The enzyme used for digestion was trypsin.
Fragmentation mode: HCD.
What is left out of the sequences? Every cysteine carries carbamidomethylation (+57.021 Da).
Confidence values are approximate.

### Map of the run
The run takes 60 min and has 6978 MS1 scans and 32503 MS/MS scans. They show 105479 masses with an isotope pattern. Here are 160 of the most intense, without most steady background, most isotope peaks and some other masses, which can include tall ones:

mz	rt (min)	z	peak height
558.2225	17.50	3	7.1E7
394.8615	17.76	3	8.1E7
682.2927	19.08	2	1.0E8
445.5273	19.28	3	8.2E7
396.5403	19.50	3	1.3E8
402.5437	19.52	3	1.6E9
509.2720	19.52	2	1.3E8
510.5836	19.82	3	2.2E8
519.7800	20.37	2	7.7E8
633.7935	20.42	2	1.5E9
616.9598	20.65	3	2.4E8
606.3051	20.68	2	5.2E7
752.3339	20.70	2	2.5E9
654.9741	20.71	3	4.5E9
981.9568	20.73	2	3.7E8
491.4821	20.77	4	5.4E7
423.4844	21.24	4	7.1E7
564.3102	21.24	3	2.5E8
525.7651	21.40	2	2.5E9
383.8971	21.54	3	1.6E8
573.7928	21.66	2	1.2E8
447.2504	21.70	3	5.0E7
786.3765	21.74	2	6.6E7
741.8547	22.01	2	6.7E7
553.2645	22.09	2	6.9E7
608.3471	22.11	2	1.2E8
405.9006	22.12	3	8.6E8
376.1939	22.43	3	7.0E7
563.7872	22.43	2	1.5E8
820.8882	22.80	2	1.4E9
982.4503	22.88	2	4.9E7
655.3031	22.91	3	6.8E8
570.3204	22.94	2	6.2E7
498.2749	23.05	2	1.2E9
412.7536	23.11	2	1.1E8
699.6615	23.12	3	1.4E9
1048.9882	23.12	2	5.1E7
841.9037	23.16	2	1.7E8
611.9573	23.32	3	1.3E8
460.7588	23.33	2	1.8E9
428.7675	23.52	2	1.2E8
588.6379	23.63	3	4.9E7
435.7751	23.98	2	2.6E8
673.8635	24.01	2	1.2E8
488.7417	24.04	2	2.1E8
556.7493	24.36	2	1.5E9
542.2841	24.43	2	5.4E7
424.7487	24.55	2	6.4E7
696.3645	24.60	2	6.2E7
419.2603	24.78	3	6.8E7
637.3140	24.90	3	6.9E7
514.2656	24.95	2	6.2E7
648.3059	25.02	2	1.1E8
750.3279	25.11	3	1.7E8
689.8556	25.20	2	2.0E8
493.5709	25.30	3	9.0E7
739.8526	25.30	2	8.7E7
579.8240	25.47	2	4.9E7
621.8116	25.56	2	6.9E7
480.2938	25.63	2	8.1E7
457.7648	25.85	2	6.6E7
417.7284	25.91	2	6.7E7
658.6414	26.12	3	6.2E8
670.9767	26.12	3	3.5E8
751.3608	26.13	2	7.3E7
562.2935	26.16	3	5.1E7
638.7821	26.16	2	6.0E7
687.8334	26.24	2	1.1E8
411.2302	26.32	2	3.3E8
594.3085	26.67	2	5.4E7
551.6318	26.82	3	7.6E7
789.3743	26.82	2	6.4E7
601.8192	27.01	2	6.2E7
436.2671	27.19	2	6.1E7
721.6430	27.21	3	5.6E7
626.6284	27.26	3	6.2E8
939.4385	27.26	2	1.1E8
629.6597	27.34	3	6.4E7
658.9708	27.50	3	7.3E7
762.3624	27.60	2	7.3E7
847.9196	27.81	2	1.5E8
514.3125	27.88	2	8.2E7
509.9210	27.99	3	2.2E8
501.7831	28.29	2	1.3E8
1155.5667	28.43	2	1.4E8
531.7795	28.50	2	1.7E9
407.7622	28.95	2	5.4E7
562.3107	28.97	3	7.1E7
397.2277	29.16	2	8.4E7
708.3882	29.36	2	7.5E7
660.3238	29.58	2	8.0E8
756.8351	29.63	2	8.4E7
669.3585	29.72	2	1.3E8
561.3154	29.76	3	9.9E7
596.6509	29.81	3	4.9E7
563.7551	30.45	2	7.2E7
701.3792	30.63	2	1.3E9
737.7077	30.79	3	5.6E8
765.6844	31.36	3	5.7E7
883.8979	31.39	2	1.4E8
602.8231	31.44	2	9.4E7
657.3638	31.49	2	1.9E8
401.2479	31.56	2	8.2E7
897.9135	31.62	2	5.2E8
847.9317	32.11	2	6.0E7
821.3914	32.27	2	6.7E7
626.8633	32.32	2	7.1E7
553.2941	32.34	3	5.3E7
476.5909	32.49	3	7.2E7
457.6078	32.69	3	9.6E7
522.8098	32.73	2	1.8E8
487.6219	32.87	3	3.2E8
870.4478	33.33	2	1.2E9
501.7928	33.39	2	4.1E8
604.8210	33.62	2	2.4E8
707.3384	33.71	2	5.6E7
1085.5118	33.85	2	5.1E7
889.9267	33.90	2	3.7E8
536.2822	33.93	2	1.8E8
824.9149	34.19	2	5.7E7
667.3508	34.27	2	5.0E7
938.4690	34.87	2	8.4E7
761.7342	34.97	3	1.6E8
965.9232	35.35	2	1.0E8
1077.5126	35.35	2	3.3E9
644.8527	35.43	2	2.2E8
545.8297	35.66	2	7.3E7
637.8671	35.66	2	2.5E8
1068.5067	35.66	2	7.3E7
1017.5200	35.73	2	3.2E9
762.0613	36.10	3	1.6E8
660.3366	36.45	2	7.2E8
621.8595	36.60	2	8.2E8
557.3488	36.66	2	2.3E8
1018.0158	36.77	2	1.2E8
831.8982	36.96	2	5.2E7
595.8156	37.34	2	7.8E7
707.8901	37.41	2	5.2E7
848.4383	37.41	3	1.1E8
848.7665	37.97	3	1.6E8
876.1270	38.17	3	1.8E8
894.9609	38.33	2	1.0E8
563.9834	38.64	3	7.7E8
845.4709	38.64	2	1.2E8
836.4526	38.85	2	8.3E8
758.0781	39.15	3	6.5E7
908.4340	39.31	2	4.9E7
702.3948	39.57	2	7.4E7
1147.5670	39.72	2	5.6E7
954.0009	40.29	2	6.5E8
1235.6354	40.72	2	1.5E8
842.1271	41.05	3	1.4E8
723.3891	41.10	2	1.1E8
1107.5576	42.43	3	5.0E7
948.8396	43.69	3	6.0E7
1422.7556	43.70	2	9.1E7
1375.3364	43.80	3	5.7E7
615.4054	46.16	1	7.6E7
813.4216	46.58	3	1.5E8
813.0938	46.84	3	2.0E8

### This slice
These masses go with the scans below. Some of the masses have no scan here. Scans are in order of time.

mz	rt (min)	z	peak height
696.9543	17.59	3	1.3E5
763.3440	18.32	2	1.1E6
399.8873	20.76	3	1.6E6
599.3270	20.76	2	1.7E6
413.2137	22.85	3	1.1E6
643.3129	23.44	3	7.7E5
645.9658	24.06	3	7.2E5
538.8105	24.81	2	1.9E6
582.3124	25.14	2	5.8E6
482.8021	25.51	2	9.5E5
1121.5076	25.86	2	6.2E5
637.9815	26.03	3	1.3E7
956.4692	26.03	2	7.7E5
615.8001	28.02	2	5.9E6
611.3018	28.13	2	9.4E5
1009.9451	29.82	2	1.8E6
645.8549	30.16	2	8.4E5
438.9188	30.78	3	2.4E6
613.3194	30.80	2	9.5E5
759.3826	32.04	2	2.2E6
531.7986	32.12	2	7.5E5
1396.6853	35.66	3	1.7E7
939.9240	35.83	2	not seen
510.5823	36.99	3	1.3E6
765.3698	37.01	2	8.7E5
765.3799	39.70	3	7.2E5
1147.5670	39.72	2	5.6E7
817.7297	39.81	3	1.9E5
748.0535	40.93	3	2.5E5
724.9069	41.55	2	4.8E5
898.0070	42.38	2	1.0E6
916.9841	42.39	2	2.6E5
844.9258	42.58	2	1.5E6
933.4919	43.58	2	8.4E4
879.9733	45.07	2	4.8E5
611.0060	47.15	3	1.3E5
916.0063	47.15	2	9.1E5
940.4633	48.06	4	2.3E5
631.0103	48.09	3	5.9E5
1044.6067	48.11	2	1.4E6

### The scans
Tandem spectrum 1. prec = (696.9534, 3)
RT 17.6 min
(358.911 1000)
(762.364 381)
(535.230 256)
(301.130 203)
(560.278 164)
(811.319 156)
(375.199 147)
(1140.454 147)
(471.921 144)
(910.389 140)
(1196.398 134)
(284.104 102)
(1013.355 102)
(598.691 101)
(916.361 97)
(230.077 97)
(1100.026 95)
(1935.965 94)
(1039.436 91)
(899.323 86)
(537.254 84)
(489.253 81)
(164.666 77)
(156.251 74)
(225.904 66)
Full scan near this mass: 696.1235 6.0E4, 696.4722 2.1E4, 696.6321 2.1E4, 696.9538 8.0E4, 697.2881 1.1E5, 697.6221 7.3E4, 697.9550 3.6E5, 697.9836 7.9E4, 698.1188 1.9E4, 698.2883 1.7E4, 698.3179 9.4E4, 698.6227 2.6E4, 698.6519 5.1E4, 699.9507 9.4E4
Ions assigned: 375.20 -> y3, 535.23 -> y4, 762.36 -> y6, 230.08 -> b2, 1013.36 -> b8, 1196.40 -> b10-H2O
Hits:
#1 DNHNQCEDNSINICNNK | 90%

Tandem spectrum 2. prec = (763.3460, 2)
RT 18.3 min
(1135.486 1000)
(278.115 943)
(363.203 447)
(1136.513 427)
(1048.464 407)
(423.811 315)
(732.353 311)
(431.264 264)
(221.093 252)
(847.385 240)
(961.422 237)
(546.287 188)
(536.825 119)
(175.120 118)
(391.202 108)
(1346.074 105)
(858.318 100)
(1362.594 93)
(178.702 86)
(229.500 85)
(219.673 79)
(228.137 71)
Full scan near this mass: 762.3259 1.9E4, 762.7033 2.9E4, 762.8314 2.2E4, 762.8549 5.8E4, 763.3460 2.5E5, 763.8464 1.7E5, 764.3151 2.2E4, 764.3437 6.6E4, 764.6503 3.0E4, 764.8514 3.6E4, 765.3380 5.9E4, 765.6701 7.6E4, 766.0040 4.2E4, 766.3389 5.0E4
Ions assigned: 431.26 -> y4, 546.29 -> y5, 732.35 -> y7, 847.39 -> y8, 961.42 -> y9, 1048.46 -> y10, 1135.49 -> y11, 1362.59 -> y14, 221.09 -> b2, 278.12 -> b3, 391.20 -> b4, 363.20 -> a4, 228.14 -> NI internal
Hits:
#1 YGGISSNDGEDGNIK | 99%

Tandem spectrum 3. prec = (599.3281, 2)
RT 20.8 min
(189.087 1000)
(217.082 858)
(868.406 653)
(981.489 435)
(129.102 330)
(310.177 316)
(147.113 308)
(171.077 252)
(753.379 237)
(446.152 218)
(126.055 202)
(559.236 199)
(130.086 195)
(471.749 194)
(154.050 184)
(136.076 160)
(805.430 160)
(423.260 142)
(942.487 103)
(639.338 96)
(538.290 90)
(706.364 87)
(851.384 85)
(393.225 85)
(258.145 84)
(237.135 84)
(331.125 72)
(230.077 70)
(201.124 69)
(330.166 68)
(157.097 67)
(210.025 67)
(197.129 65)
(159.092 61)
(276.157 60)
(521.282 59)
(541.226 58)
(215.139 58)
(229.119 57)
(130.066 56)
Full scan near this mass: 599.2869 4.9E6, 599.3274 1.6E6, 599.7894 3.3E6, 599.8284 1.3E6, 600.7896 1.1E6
Ions assigned: 147.11 -> y1, 276.16 -> y2, 706.36 -> y6, 805.43 -> y7, 942.49 -> y8, 471.75 -> y8^2, 521.28 -> y9^2, 157.10 -> b2, 393.23 -> b4, 130.09 -> y1-NH3, 258.15 -> y2-H2O, 129.10 -> a2
Hits:
#1 GVVHVDTTLEK | 99%
Probably mixed in: SEIDNTDIYK, charge 2, m/z 599.29; its peaks: 217.08 -> b2, 310.18 -> y2, 330.17 -> b3, 423.26 -> y3, 538.29 -> y4, 559.24 -> b5, 639.34 -> y5, 753.38 -> y6, 868.41 -> y7, 981.49 -> y8

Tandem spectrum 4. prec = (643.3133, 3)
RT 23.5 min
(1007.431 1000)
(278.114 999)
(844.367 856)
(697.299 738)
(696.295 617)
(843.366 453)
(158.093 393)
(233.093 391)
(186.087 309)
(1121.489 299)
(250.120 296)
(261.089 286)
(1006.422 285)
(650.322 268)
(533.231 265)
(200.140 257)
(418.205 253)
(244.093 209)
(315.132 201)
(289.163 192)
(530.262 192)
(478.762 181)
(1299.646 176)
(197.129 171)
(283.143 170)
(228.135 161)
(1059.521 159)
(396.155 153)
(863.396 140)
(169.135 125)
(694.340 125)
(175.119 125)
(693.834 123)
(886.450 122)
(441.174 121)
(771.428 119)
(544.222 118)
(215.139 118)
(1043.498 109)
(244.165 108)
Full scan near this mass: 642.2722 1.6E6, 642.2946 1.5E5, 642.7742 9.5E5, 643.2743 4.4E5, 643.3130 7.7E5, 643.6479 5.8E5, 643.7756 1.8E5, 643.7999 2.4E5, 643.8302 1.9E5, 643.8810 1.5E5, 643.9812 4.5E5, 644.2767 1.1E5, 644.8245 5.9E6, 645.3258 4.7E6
Ions assigned: 771.43 -> y6, 886.45 -> y7, 1299.65 -> y11, 650.32 -> y11^2, 693.83 -> y12^2, 186.09 -> b2, 315.13 -> b3, 863.40 -> y15-NH3^2, 158.09 -> a2, 694.34 -> y12^2 13C
Hits:
#1 NAENISPNTTDLIM[+15.9949]NHK | 90%
Probably mixed in: YNYFYDENR, charge 2, m/z 642.27; its peaks: 175.12 -> y1, 278.11 -> b2, 289.16 -> y2, 418.21 -> y3, 533.23 -> y4, 696.30 -> y5, 843.37 -> y6

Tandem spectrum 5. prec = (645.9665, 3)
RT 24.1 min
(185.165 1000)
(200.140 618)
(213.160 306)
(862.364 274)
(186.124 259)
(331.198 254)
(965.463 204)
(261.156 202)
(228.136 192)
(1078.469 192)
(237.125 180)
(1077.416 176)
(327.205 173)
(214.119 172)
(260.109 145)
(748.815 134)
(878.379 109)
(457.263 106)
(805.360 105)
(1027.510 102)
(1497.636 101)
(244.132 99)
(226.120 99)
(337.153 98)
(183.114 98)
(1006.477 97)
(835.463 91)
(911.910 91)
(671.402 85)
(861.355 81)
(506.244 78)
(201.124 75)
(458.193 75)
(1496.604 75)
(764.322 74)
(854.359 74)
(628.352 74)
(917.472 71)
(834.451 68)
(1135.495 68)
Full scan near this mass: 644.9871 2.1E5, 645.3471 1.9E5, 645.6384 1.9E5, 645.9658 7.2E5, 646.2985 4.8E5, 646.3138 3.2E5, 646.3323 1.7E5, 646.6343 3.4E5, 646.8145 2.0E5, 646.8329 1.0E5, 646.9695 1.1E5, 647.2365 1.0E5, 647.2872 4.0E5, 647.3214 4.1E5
Ions assigned: 261.16 -> y2, 506.24 -> y4, 764.32 -> y6, 878.38 -> y7, 1006.48 -> y8, 1135.50 -> y9, 1496.60 -> y12, 748.82 -> y12^2, 805.36 -> y13^2, 862.36 -> y14^2, 911.91 -> y15^2, 213.16 -> b2, 327.21 -> b3, 244.13 -> y2-NH3, 861.36 -> y7-NH3, 185.17 -> a2, 186.12 -> VN-CO internal, 200.14 -> NI-CO internal, 214.12 -> VN internal, 228.14 -> NI internal, 458.19 -> NIDD internal
Hits:
#1 IVNIDDMEKNEENMNK | 99%

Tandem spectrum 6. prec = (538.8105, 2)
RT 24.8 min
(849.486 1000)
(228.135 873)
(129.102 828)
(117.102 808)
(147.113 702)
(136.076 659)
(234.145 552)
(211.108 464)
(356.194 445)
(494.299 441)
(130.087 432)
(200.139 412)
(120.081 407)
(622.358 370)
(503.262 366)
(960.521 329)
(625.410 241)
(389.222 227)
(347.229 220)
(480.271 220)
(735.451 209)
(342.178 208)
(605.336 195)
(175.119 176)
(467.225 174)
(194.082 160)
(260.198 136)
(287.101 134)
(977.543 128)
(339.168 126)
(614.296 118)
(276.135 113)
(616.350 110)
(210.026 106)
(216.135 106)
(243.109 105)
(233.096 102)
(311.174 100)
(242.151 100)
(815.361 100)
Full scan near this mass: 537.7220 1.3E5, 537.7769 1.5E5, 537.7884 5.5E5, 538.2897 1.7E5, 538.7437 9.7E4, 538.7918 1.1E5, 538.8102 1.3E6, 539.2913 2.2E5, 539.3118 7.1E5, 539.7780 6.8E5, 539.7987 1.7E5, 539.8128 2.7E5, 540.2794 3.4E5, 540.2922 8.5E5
Ions assigned: 147.11 -> y1, 234.15 -> y2, 347.23 -> y3, 494.30 -> y4, 622.36 -> y5, 849.49 -> y7, 977.54 -> y8, 228.14 -> b2, 342.18 -> b3, 129.10 -> y1-H2O, 130.09 -> y1-NH3, 216.14 -> y2-H2O, 605.34 -> y5-NH3, 960.52 -> y8-NH3, 480.27 -> y8-H2O^2, 211.11 -> b2-NH3, 200.14 -> a2, 242.15 -> IQ internal, 243.11 -> QN internal, 276.14 -> QF internal, 356.19 -> QNI internal, 389.22 -> IQF internal, 503.26 -> NIQF internal, 120.08 -> immonium F
Hits:
#1 VQNIQFISK | 99%

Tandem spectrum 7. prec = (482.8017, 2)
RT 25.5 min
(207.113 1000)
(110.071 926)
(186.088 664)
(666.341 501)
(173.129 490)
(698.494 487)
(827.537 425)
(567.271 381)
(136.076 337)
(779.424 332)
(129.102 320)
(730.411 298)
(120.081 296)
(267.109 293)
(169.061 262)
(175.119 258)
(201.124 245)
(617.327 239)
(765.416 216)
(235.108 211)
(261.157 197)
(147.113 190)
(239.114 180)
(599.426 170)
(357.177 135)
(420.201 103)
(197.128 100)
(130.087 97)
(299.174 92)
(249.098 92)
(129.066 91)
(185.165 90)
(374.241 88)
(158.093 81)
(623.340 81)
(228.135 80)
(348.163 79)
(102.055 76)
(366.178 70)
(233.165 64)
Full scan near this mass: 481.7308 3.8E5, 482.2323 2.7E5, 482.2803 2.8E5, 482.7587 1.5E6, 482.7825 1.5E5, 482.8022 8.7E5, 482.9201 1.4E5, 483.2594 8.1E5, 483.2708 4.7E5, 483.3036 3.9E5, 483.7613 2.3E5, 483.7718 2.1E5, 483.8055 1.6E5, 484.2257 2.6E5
Ions assigned: 175.12 -> y1, 599.43 -> y5, 698.49 -> y6, 827.54 -> y7, 267.11 -> b2, 366.18 -> b3, 158.09 -> y1-NH3, 249.10 -> b2-H2O, 239.11 -> a2, 102.06 -> immonium E, 110.07 -> immonium H
Hits:
#1 HEVVLVLR | 99%

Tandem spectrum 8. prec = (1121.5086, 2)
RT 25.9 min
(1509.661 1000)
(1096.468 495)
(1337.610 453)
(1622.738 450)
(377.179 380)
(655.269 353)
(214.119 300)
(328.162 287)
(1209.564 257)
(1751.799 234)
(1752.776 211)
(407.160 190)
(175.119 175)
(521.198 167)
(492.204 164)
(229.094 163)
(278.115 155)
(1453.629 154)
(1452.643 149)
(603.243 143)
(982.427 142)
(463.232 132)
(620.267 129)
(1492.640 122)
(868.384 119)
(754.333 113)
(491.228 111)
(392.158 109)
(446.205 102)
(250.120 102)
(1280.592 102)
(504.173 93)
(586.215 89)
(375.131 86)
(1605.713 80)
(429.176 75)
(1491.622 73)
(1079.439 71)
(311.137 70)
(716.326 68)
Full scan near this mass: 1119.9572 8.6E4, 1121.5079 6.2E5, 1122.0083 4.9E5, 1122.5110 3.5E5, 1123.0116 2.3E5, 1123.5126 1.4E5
Ions assigned: 175.12 -> y1, 377.18 -> y3, 492.20 -> y4, 655.27 -> y5, 754.33 -> y6, 868.38 -> y7, 982.43 -> y8, 1096.47 -> y9, 1209.56 -> y10, 1280.59 -> y11, 1337.61 -> y12, 1452.64 -> y13, 1509.66 -> y14, 1622.74 -> y15, 1751.80 -> y16, 214.12 -> b2, 328.16 -> b3, 491.23 -> b4, 620.27 -> b5, 1079.44 -> y9-NH3, 1492.64 -> y14-NH3, 1605.71 -> y15-NH3, 311.14 -> b3-NH3, 603.24 -> b5-NH3, 716.33 -> b6-NH3, 463.23 -> a4, 229.09 -> NN internal, 250.12 -> NY-CO internal, 278.12 -> NY internal, 392.16 -> NNY internal, 407.16 -> NYE internal, 521.20 -> NNYE internal
Hits:
#1 VNNYEIGDGAINNNVYDSDR | 99%

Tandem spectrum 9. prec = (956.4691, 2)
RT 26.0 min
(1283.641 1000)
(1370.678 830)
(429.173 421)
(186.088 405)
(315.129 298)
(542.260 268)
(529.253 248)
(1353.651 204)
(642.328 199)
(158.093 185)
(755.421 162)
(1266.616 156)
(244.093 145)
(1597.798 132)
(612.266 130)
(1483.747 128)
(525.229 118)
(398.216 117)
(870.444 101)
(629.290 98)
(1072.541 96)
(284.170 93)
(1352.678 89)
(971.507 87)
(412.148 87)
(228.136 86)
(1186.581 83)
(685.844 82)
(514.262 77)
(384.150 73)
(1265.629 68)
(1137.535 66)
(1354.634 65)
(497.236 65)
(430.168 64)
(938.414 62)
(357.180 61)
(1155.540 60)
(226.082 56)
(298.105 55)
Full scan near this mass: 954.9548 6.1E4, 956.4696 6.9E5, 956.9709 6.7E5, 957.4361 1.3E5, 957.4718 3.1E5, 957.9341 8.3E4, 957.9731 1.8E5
Relative to scan 4, the neutral mass is about 15.99 Da lighter. Shared peaks include scan 4's b2 and b3. Shifted by that mass, divided by the ion's charge: that scan's y6 to 755.42, y7 to 870.44, y11 to 1283.64, y12^2 to 685.84.
Ions assigned: 284.17 -> y2, 398.22 -> y3, 529.25 -> y4, 642.33 -> y5, 755.42 -> y6, 870.44 -> y7, 971.51 -> y8, 1072.54 -> y9, 1186.58 -> y10, 1283.64 -> y11, 1370.68 -> y12, 685.84 -> y12^2, 1483.75 -> y13, 1597.80 -> y14, 186.09 -> b2, 315.13 -> b3, 429.17 -> b4, 542.26 -> b5, 629.29 -> b6, 1265.63 -> y11-H2O, 1266.62 -> y11-NH3, 1352.68 -> y12-H2O, 1353.65 -> y12-NH3, 298.11 -> b3-NH3, 412.15 -> b4-NH3, 525.23 -> b5-NH3, 612.27 -> b6-NH3, 158.09 -> a2, 514.26 -> a5, 226.08 -> EN-H2O internal, 228.14 -> NI internal, 244.09 -> EN internal
Hits:
#1 NAENISPNTTDLIMNHK | 99%

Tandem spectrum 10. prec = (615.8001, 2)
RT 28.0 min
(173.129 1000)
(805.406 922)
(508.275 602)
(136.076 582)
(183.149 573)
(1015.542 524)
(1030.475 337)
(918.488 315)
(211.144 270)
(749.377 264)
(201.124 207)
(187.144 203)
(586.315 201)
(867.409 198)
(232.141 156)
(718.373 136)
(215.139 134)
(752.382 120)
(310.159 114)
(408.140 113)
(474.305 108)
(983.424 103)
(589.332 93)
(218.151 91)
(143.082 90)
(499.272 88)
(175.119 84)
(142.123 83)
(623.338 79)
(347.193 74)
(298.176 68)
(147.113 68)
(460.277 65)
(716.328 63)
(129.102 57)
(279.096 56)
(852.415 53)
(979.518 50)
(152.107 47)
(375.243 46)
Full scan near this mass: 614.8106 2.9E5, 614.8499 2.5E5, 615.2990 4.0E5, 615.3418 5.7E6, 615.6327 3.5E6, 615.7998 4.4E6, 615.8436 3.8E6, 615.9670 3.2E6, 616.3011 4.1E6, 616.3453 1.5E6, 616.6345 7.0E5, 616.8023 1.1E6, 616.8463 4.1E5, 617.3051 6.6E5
Ions assigned: 147.11 -> y1, 218.15 -> y2, 347.19 -> y3, 460.28 -> y4, 623.34 -> y5, 752.38 -> y6, 867.41 -> y7, 1030.48 -> y8, 201.12 -> b2, 129.10 -> y1-H2O, 173.13 -> a2, 408.14 -> YDE internal, 136.08 -> immonium Y
Hits:
#1 SLYDEYLEAK | 99%

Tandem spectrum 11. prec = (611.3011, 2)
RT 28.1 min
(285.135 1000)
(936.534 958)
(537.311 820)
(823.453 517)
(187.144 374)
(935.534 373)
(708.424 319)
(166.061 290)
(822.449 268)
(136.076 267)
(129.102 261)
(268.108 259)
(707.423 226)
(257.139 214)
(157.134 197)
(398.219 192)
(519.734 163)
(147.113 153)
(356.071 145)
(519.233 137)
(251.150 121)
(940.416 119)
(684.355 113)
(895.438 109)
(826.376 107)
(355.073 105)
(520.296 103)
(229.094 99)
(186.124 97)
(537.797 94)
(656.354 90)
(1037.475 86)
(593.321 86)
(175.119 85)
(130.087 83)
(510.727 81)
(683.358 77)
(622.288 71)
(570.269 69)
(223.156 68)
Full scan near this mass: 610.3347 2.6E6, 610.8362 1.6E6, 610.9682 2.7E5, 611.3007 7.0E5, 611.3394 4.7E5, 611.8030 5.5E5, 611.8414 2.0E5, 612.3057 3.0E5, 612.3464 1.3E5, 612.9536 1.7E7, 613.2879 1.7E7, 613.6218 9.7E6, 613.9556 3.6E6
Ions assigned: 147.11 -> y1, 622.29 -> y5, 826.38 -> y7, 940.42 -> y8, 1037.48 -> y9, 519.23 -> y9^2, 129.10 -> y1-H2O, 130.09 -> y1-NH3, 510.73 -> y9-NH3^2, 157.13 -> a2, 519.73 -> y9^2 13C
Hits:
#1 AIPNGFSSWDK | 90%
Probably mixed in: FHLDGIPPAPR, charge 2, m/z 610.33; its peaks: 175.12 -> y1, 285.14 -> b2, 398.22 -> b3, 570.27 -> b5, 683.36 -> b6, 707.42 -> y7, 822.45 -> y8, 935.53 -> y9

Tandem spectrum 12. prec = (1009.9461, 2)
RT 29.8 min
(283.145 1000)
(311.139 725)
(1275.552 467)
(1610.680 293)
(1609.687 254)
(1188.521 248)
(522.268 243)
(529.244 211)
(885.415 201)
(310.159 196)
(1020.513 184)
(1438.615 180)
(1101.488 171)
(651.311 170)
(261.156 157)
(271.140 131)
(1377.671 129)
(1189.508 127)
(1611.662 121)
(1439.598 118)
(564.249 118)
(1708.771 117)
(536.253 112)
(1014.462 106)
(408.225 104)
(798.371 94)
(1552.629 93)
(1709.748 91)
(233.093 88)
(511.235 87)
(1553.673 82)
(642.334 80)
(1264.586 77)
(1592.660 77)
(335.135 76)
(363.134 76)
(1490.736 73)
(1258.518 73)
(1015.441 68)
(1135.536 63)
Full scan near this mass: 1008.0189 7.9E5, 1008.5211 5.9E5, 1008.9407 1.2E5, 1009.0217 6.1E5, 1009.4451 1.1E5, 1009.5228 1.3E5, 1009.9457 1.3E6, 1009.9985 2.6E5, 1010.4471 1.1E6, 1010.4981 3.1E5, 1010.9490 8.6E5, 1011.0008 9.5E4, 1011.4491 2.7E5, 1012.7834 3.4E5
Ions assigned: 261.16 -> y2, 408.23 -> y3, 522.27 -> y4, 651.31 -> y5, 885.42 -> y7, 1014.46 -> y8, 1101.49 -> y9, 1188.52 -> y10, 1275.55 -> y11, 1438.62 -> y12, 1609.69 -> y14, 311.14 -> b2, 1611.66 -> b14, 1258.52 -> y11-NH3, 1592.66 -> y14-NH3, 564.25 -> b5-NH3, 283.15 -> a2, 271.14 -> VGN internal, 335.14 -> GNY internal, 1610.68 -> y14 13C
Hits:
#1 YFVGNYSSSESFENFNK | 99%

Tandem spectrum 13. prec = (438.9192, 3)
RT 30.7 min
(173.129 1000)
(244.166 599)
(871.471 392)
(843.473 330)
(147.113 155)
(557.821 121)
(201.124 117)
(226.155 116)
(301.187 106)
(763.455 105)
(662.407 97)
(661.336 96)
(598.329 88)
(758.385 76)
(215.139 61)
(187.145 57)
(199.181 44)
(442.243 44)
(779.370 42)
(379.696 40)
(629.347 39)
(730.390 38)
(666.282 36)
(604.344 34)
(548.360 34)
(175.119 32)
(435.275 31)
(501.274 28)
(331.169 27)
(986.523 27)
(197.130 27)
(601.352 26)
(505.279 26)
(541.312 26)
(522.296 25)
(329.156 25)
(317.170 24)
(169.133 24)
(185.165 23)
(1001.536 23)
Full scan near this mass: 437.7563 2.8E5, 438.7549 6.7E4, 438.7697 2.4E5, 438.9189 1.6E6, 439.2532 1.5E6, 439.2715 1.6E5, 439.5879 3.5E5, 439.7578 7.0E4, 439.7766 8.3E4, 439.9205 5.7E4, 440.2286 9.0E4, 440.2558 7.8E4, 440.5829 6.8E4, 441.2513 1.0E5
Ions assigned: 147.11 -> y1, 244.17 -> y2, 301.19 -> y5^2, 1001.54 -> y8, 501.27 -> y8^2, 557.82 -> y9^2, 201.12 -> b2, 226.16 -> y2-H2O, 173.13 -> a2
Hits:
#1 SILEDRFPIPK | 99%

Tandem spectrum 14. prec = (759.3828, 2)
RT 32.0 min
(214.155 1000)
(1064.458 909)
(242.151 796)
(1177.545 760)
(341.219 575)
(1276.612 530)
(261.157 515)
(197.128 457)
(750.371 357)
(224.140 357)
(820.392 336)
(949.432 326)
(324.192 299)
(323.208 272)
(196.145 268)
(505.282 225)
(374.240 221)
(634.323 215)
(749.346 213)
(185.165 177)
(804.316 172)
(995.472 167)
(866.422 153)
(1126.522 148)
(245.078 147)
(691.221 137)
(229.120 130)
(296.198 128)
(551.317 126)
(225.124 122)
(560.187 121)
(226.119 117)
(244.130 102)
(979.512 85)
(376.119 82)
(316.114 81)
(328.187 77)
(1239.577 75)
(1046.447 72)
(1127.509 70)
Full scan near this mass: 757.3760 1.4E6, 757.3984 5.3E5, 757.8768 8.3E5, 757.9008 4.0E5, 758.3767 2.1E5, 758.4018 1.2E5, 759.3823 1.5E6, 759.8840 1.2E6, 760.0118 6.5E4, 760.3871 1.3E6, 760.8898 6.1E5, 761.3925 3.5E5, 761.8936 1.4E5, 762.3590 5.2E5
Ions assigned: 261.16 -> y2, 374.24 -> y3, 505.28 -> y4, 634.32 -> y5, 749.35 -> y6, 820.39 -> y7, 949.43 -> y8, 1064.46 -> y9, 1177.55 -> y10, 1276.61 -> y11, 242.15 -> b2, 341.22 -> b3, 244.13 -> y2-NH3, 1046.45 -> y9-H2O, 224.14 -> b2-H2O, 225.12 -> b2-NH3, 323.21 -> b3-H2O, 324.19 -> b3-NH3, 551.32 -> b5-H2O, 866.42 -> b8-H2O, 995.47 -> b9-H2O, 214.16 -> a2, 750.37 -> p-H2O^2, 229.12 -> ID internal, 245.08 -> DE internal, 316.11 -> DEA internal, 328.19 -> VID internal, 376.12 -> DEM internal
Hits:
#1 QLVIDEADEMLNK | 99%

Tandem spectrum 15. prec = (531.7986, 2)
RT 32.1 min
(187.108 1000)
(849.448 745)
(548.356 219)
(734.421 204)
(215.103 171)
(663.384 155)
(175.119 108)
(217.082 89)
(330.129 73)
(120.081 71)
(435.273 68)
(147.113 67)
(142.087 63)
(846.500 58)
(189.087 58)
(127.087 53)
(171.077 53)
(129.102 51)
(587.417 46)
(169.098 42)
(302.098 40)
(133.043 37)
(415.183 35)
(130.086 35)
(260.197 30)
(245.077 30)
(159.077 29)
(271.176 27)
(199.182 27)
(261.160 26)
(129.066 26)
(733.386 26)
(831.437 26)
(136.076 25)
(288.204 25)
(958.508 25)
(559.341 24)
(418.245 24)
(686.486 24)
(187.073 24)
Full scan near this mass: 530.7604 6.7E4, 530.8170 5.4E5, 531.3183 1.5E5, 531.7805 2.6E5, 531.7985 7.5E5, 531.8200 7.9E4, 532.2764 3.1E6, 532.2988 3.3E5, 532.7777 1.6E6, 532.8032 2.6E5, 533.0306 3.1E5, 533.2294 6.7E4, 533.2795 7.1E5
Ions assigned: 147.11 -> y1, 260.20 -> y2, 587.42 -> y5, 686.49 -> y6, 846.50 -> y7, 217.08 -> b2, 129.10 -> y1-H2O, 130.09 -> y1-NH3, 189.09 -> a2, 133.04 -> immonium C(cam)
Hits:
#1 TDCVLTLIK | 90%
Probably mixed in: DVDADLFIR, charge 2, m/z 532.28; its peaks: 175.12 -> y1, 215.10 -> b2, 288.20 -> y2, 330.13 -> b3, 435.27 -> y3, 548.36 -> y4, 663.38 -> y5, 734.42 -> y6, 849.45 -> y7

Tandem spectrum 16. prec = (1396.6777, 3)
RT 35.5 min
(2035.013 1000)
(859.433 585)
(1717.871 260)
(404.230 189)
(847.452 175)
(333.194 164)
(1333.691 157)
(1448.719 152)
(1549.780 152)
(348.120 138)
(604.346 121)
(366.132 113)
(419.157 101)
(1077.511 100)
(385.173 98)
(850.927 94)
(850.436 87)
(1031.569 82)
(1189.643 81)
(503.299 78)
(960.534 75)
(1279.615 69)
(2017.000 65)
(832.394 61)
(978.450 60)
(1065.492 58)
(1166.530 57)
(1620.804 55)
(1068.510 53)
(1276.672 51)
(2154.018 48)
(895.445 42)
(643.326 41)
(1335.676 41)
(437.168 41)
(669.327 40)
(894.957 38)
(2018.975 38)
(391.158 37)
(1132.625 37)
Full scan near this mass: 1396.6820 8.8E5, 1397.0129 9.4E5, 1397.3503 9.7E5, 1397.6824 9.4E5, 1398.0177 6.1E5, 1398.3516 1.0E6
Ions assigned: -
Hits: unassigned

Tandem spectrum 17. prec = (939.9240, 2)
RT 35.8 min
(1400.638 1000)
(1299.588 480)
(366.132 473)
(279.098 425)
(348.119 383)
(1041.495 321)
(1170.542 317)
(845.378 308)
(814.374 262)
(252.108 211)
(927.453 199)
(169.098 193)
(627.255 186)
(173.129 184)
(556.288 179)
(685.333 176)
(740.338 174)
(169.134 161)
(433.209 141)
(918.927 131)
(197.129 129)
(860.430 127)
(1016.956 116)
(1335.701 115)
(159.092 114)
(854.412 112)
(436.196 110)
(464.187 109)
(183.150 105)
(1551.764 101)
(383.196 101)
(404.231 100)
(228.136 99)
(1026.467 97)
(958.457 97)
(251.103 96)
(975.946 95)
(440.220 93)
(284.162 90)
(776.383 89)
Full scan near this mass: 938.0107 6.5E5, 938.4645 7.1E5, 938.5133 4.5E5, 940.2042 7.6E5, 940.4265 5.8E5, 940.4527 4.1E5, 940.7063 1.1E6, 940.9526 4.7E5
Ions assigned: 556.29 -> y4, 685.33 -> y5, 814.37 -> y6, 927.45 -> y7, 1041.50 -> y8, 1170.54 -> y9, 1299.59 -> y10, 1400.64 -> y11, 279.10 -> b2, 366.13 -> b3, 348.12 -> b3-H2O, 251.10 -> a2, 228.14 -> NL internal
Hits:
#1 YDSITEENLEESFFR | 99%

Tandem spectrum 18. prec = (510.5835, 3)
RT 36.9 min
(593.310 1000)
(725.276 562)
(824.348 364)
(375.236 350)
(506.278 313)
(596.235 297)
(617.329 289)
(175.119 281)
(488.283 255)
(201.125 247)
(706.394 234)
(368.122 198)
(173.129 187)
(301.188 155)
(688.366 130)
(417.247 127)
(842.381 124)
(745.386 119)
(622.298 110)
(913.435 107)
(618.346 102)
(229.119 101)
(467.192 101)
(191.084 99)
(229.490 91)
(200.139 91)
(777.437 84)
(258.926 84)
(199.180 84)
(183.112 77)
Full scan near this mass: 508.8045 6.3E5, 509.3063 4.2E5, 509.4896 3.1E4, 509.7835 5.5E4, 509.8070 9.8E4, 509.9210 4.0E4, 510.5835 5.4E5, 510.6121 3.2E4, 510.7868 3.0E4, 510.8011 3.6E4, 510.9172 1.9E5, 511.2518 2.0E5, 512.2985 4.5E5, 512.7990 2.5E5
Ions assigned: 175.12 -> y1, 375.24 -> y3, 506.28 -> y4, 593.31 -> y5, 706.39 -> y6, 368.12 -> b3, 467.19 -> b4, 596.24 -> b5, 725.28 -> b6, 824.35 -> b7, 173.13 -> LS-CO internal, 183.11 -> LS-H2O internal, 201.13 -> LS internal, 229.12 -> VE internal
Hits:
#1 DDHVEEVLSMLSR | 99%

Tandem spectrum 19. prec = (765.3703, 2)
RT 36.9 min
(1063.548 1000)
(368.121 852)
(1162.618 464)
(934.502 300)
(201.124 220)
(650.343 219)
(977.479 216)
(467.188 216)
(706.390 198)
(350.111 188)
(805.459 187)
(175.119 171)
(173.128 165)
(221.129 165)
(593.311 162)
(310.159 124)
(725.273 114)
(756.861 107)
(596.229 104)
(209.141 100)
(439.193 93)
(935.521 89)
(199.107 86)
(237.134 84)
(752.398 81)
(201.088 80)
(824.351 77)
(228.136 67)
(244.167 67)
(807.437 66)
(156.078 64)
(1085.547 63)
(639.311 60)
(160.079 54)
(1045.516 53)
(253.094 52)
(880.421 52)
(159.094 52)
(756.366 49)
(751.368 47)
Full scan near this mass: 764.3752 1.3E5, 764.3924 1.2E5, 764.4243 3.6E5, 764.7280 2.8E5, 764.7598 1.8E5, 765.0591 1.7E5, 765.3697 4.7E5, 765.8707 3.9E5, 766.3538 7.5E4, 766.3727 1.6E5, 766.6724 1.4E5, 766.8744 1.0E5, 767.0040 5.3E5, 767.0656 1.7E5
Same neutral mass as scan 18, at another charge and at about the same time. Recurring here: scan 18's b3, b4, b5, b6, b7, y1, y5 and y6.
Ions assigned: 175.12 -> y1, 593.31 -> y5, 706.39 -> y6, 805.46 -> y7, 934.50 -> y8, 1063.55 -> y9, 1162.62 -> y10, 650.34 -> y11^2, 368.12 -> b3, 467.19 -> b4, 596.23 -> b5, 725.27 -> b6, 824.35 -> b7, 350.11 -> b3-H2O, 439.19 -> a4, 756.37 -> p-H2O^2, 756.86 -> p-NH3^2, 173.13 -> LS-CO internal, 201.12 -> LS internal, 209.14 -> HV-CO internal, 237.13 -> HV internal, 253.09 -> DH internal
Hits:
#1 DDHVEEVLSMLSR | 99%

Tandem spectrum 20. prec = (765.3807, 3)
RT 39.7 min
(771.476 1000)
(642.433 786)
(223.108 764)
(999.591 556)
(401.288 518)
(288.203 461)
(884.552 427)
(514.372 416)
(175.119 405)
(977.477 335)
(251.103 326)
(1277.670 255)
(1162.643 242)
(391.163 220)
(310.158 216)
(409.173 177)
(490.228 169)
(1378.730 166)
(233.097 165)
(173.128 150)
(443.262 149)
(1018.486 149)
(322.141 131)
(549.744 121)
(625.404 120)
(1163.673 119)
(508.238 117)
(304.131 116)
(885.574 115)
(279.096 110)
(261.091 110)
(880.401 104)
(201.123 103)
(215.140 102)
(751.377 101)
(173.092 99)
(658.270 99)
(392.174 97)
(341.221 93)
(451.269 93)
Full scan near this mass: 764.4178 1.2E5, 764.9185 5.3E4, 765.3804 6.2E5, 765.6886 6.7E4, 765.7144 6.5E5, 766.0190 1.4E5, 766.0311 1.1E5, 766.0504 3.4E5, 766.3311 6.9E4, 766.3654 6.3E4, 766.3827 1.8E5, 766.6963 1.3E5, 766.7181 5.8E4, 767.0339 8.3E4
Ions assigned: 175.12 -> y1, 288.20 -> y2, 401.29 -> y3, 514.37 -> y4, 642.43 -> y5, 771.48 -> y6, 884.55 -> y7, 999.59 -> y8, 1162.64 -> y9, 1277.67 -> y10, 1378.73 -> y11, 251.10 -> b2, 409.17 -> b4, 508.24 -> b5, 625.40 -> y5-NH3, 233.10 -> b2-H2O, 391.16 -> b4-H2O, 490.23 -> b5-H2O, 223.11 -> a2, 173.13 -> TV-CO internal, 201.12 -> TV internal, 279.10 -> DY internal, 304.13 -> YGT-H2O internal, 322.14 -> YGT internal
Hits:
#1 SYGTVSTGYTDYDLEQIILR | 99%

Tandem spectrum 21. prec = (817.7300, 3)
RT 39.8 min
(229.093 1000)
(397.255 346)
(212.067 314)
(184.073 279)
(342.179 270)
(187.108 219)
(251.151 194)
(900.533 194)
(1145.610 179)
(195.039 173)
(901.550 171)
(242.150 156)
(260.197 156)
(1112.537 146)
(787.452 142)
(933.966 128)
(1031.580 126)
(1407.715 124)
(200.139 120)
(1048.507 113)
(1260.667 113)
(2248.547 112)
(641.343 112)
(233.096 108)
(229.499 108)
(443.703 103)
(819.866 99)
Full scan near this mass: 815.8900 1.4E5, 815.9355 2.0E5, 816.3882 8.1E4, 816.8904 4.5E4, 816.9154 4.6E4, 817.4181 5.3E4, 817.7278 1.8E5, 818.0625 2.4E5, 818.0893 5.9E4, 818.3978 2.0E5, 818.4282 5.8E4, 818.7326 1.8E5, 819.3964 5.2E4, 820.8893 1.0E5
Ions assigned: 260.20 -> y2, 397.26 -> y3, 787.45 -> y6, 900.53 -> y7, 1031.58 -> y8, 1145.61 -> y9, 933.97 -> y15^2, 229.09 -> b2, 342.18 -> b3, 212.07 -> b2-NH3, 242.15 -> IQ internal, 251.15 -> IH internal
Hits:
#1 NNIQDDTYDLNNMLNYIHIK | 90%

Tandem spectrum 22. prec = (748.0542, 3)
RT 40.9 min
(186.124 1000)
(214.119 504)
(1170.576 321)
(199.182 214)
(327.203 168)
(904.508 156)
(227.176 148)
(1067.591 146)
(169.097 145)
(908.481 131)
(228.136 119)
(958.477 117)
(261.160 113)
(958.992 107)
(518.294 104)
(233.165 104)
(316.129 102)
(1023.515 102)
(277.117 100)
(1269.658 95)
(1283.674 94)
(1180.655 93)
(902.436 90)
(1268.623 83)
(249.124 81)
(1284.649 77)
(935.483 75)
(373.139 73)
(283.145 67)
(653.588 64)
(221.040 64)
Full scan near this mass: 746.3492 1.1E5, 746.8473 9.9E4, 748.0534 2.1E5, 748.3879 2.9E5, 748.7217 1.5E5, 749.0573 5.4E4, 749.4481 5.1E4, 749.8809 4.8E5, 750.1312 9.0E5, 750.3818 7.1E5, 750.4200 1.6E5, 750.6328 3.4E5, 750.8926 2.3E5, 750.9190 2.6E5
Ions assigned: 518.29 -> y4, 908.48 -> y7, 1023.52 -> y8, 1170.58 -> y9, 1283.67 -> y10, 958.48 -> y15^2, 214.12 -> b2, 327.20 -> b3, 186.12 -> a2, 199.18 -> IL-CO internal, 227.18 -> IL internal, 228.14 -> NI internal, 233.17 -> LF-CO internal, 249.12 -> FE-CO internal, 261.16 -> LF internal, 277.12 -> FE internal
Hits:
#1 NVILFEENIFDNYLENKK | 90%

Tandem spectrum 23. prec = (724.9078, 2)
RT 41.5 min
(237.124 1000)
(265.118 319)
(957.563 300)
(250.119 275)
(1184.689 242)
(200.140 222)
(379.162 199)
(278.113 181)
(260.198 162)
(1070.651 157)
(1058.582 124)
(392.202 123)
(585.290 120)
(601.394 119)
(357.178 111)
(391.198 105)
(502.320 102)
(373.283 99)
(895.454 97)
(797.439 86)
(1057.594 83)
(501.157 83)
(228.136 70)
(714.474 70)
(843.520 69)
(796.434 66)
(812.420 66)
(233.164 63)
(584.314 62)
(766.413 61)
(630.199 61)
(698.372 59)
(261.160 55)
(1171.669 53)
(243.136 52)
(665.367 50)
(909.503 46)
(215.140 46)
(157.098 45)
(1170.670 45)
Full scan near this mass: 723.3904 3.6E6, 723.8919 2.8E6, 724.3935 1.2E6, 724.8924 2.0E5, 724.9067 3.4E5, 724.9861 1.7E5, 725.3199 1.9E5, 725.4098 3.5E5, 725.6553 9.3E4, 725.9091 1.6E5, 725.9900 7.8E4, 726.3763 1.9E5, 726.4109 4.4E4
Ions assigned: 260.20 -> y2, 373.28 -> y3, 502.32 -> y4, 601.39 -> y5, 714.47 -> y6, 843.52 -> y7, 957.56 -> y8, 1070.65 -> y9, 1184.69 -> y10, 265.12 -> b2, 379.16 -> b3, 237.12 -> a2, 200.14 -> NI-CO internal, 215.14 -> EI-CO internal, 228.14 -> NI internal, 243.14 -> EI internal, 250.12 -> YN-CO internal, 278.11 -> YN internal, 357.18 -> INE internal, 391.20 -> YNI internal
Hits:
#1 TYNINEIVEILK | 99%

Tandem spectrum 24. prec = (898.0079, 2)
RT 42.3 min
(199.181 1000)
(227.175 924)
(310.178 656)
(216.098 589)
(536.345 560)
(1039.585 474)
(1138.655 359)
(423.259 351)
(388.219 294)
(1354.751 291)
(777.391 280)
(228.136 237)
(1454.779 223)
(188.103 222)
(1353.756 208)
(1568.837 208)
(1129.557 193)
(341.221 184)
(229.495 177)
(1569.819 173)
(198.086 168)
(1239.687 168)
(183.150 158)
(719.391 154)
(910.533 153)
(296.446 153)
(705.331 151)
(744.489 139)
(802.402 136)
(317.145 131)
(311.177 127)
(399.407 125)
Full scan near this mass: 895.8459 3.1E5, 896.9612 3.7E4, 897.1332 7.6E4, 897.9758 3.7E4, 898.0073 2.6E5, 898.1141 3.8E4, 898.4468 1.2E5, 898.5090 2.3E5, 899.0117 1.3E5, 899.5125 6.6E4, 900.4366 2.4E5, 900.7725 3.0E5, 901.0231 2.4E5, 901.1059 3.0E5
Ions assigned: 310.18 -> y2, 423.26 -> y3, 536.35 -> y4, 910.53 -> y7, 1039.59 -> y8, 1138.66 -> y9, 1239.69 -> y10, 1353.76 -> y11, 1454.78 -> y12, 1568.84 -> y13, 227.18 -> b2, 341.22 -> b3, 719.39 -> y12-NH3^2, 1129.56 -> b10-NH3, 1354.75 -> b12-H2O, 199.18 -> a2, 188.10 -> NT-CO internal, 198.09 -> NT-H2O internal, 216.10 -> NT internal, 228.14 -> LN internal, 317.15 -> TNT internal
Hits:
#1 ILNTNTVENFILLYK | 99%

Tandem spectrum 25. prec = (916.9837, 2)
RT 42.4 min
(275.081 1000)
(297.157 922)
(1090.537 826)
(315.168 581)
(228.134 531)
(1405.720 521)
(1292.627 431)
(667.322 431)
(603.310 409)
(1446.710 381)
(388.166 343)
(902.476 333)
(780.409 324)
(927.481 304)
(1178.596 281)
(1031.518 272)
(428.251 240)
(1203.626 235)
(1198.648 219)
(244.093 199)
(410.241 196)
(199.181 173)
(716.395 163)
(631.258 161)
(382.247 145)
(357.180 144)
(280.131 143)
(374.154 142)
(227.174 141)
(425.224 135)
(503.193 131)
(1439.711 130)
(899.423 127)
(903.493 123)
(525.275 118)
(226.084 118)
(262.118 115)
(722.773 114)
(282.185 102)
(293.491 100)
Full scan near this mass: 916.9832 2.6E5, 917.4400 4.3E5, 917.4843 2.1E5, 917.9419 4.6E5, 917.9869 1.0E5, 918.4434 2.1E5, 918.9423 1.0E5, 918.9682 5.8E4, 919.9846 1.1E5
Ions assigned: 603.31 -> y5, 716.40 -> y6, 902.48 -> y7, 1031.52 -> y8, 1178.60 -> y9, 1292.63 -> y10, 1405.72 -> y11, 228.13 -> b2, 315.17 -> b3, 428.25 -> b4, 297.16 -> b3-H2O, 410.24 -> b4-H2O, 199.18 -> II-CO internal, 227.17 -> II internal, 262.12 -> NF internal
Hits:
#1 LNSIINFEWINNDLK | 99%
Probably mixed in: NCIDQIYFLNQMFK, charge 2, m/z 917.44; its peaks: 275.08 -> b2, 388.17 -> b3, 425.22 -> y3, 503.19 -> b4, 667.32 -> y5, 780.41 -> y6, 927.48 -> y7, 1090.54 -> y8, 1203.63 -> y9, 1446.71 -> y11

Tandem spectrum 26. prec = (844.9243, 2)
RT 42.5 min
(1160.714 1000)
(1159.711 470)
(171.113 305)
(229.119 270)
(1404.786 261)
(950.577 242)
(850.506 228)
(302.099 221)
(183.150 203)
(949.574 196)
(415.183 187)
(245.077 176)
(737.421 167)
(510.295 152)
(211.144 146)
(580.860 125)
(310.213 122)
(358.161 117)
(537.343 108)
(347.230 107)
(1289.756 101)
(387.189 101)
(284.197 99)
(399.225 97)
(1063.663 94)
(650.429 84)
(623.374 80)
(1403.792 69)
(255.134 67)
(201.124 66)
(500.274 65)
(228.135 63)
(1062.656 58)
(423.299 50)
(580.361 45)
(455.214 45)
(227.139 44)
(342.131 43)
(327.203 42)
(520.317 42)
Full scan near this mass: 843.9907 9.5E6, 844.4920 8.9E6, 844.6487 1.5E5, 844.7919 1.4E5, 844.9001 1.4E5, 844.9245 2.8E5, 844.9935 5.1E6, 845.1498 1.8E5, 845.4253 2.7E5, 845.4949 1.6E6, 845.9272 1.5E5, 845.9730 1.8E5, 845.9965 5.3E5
Ions assigned: 171.11 -> b2, 201.12 -> y2-NH3
Hits:
#1 LGVANMYFGFLEEAK | 55%
Probably mixed in: GIIDEPIVLNIYSIK, charge 2, m/z 843.99; its peaks: 284.20 -> b3, 347.23 -> y3, 399.23 -> b4, 510.30 -> y4, 623.37 -> y5, 737.42 -> y6, 850.51 -> y7, 949.57 -> y8, 1062.66 -> y9, 1159.71 -> y10

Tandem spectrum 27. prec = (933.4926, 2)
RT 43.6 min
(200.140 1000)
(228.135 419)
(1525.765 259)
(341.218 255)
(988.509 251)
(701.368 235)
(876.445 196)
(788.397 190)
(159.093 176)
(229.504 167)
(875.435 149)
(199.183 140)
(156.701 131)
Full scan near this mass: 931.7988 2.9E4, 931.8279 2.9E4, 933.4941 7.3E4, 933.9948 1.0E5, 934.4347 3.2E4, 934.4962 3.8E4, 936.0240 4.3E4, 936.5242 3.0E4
Ions assigned: 701.37 -> y5, 788.40 -> y6, 875.44 -> y7, 988.51 -> y8, 1525.77 -> y13, 228.14 -> b2, 341.22 -> b3, 200.14 -> a2
Hits:
#1 NILSSSYLLSSPFYFK | 90%

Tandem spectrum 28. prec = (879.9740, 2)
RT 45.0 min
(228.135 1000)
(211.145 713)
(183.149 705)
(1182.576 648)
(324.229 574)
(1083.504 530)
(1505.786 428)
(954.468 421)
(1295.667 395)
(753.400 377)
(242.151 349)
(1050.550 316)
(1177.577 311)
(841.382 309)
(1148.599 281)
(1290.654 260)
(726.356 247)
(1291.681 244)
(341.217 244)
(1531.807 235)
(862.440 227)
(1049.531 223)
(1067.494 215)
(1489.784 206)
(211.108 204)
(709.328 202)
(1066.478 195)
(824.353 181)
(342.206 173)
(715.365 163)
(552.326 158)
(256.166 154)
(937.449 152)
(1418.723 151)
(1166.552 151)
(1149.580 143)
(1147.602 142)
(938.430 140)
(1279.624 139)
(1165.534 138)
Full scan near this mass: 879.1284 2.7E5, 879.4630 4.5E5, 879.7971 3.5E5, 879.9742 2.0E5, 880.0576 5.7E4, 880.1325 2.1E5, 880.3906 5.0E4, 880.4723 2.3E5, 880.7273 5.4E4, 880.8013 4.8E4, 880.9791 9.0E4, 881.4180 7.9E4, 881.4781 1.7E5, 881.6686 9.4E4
Ions assigned: 715.37 -> y5, 862.44 -> y6, 1177.58 -> y9, 1290.65 -> y10, 1418.72 -> y11, 1531.81 -> y12, 228.14 -> b2, 341.22 -> b3, 211.11 -> b2-NH3
Hits:
#1 VQLQLSDIFYEIYK | 90%

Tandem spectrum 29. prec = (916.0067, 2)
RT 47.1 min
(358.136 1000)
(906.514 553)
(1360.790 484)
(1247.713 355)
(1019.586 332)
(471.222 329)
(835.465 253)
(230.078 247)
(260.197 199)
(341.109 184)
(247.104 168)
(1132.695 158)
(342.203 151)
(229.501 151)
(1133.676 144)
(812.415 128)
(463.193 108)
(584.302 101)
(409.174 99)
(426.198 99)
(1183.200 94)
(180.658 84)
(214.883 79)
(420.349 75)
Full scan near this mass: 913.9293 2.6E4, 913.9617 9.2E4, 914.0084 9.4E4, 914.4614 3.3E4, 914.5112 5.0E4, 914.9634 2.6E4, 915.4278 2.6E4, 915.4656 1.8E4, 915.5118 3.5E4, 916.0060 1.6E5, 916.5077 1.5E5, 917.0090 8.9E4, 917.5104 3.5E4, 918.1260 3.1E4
Ions assigned: 260.20 -> y2, 835.47 -> y7, 906.51 -> y8, 1019.59 -> y9, 1132.70 -> y10, 1247.71 -> y11, 1360.79 -> y12, 230.08 -> b2, 358.14 -> b3, 471.22 -> b4, 584.30 -> b5, 812.42 -> b7, 341.11 -> b3-NH3, 342.20 -> ILD internal, 463.19 -> SNNF internal
Hits:
#1 DNQILDLIASNNFILK | 99%

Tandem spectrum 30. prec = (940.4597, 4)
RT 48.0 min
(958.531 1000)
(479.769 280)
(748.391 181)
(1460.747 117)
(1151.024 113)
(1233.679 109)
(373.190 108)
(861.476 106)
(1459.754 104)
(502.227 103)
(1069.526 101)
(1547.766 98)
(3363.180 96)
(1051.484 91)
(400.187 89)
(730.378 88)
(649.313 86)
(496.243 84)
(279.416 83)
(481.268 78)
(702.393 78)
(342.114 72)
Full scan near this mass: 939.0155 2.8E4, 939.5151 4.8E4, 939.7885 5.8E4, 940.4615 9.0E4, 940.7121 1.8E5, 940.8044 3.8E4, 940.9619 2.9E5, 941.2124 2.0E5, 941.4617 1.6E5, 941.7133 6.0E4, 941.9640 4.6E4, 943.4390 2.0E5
Ions assigned: 649.31 -> y5, 748.39 -> y6, 861.48 -> y7, 958.53 -> y8, 479.77 -> y8^2, 1233.68 -> y10, 1459.75 -> y12, 730.38 -> y12^2, 400.19 -> b4, 496.24 -> b5-NH3, 373.19 -> FQP internal, 502.23 -> PEFQ internal, 1460.75 -> y12 13C
Hits:
#1 DVANLSGCHIMVMDEADKLLSPEFQPIVEELMK | 60%

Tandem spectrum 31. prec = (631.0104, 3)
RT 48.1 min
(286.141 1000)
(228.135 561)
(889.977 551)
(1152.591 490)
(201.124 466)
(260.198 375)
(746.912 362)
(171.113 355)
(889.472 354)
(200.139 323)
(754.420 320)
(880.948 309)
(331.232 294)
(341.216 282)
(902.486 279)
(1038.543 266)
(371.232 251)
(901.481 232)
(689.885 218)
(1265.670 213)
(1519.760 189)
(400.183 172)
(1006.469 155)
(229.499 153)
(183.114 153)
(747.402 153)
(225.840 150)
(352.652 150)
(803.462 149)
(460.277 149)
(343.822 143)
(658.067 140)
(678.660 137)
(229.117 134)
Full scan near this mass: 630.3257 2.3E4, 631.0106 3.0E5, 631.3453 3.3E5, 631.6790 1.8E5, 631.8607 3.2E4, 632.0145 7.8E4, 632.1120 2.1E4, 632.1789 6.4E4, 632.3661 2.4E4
Ions assigned: 260.20 -> y2, 331.23 -> y3, 460.28 -> y4, 754.42 -> y6, 901.48 -> y7, 1038.54 -> y8, 1152.59 -> y9, 1265.67 -> y10, 689.89 -> y11^2, 746.91 -> y12^2, 889.47 -> y15^2, 171.11 -> b2, 286.14 -> b3, 880.95 -> y15-NH3^2, 200.14 -> IN-CO internal, 201.12 -> DI-CO internal, 228.14 -> IN internal, 229.12 -> DI internal, 400.18 -> GDIN internal, 889.98 -> y15^2 13C
Hits:
#1 LGDINLLNHFFFEALK | 99%

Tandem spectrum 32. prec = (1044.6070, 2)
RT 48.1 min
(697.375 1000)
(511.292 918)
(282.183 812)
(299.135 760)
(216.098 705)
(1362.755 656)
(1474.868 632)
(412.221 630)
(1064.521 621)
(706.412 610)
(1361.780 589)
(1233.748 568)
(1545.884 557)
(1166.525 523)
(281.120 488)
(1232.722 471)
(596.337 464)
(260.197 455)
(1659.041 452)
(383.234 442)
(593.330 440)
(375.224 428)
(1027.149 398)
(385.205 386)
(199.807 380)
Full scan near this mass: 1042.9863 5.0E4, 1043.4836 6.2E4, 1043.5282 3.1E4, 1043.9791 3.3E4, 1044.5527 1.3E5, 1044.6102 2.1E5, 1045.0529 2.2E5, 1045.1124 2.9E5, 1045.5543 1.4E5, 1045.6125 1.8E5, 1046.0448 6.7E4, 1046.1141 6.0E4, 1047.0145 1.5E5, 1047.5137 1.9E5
Ions assigned: 260.20 -> y2, 375.22 -> y3, 593.33 -> y5, 706.41 -> y6, 1232.72 -> y11, 1361.78 -> y12, 1474.87 -> y13, 1545.88 -> y14, 216.10 -> b2, 299.14 -> b3-H2O, 412.22 -> b4-H2O, 596.34 -> b6-H2O
Hits:
#1 NTTILAIEALQTILAFDLK | 99%

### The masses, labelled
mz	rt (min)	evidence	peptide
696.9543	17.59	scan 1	DNHNQCEDNSINICNNK
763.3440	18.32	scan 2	YGGISSNDGEDGNIK
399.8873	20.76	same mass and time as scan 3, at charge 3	GVVHVDTTLEK
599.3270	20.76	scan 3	GVVHVDTTLEK
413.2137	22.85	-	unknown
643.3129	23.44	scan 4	NAENISPNTTDLIM[+15.9949]NHK
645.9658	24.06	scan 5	IVNIDDMEKNEENMNK
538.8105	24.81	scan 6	VQNIQFISK
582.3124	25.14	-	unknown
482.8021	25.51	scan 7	HEVVLVLR
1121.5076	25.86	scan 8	VNNYEIGDGAINNNVYDSDR
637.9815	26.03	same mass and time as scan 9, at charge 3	NAENISPNTTDLIMNHK
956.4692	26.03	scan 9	NAENISPNTTDLIMNHK
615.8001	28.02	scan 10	SLYDEYLEAK
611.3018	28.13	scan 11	AIPNGFSSWDK
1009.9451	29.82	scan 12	YFVGNYSSSESFENFNK
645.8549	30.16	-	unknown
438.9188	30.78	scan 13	SILEDRFPIPK
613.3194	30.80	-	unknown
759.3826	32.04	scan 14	QLVIDEADEMLNK
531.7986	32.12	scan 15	TDCVLTLIK
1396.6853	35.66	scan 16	unknown
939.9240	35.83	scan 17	YDSITEENLEESFFR
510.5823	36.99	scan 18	DDHVEEVLSMLSR
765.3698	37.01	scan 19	DDHVEEVLSMLSR
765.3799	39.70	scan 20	SYGTVSTGYTDYDLEQIILR
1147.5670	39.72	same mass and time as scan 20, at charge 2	SYGTVSTGYTDYDLEQIILR
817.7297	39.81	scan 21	NNIQDDTYDLNNMLNYIHIK
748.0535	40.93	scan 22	NVILFEENIFDNYLENKK
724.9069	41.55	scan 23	TYNINEIVEILK
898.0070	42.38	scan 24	ILNTNTVENFILLYK
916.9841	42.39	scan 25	LNSIINFEWINNDLK
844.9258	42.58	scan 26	LGVANMYFGFLEEAK (uncertain)
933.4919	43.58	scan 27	NILSSSYLLSSPFYFK
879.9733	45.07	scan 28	VQLQLSDIFYEIYK
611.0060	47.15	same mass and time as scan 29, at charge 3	DNQILDLIASNNFILK
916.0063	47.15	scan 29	DNQILDLIASNNFILK
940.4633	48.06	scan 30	DVANLSGCHIMVMDEADKLLSPEFQPIVEELMK (uncertain)
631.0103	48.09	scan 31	LGDINLLNHFFFEALK
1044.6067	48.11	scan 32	NTTILAIEALQTILAFDLK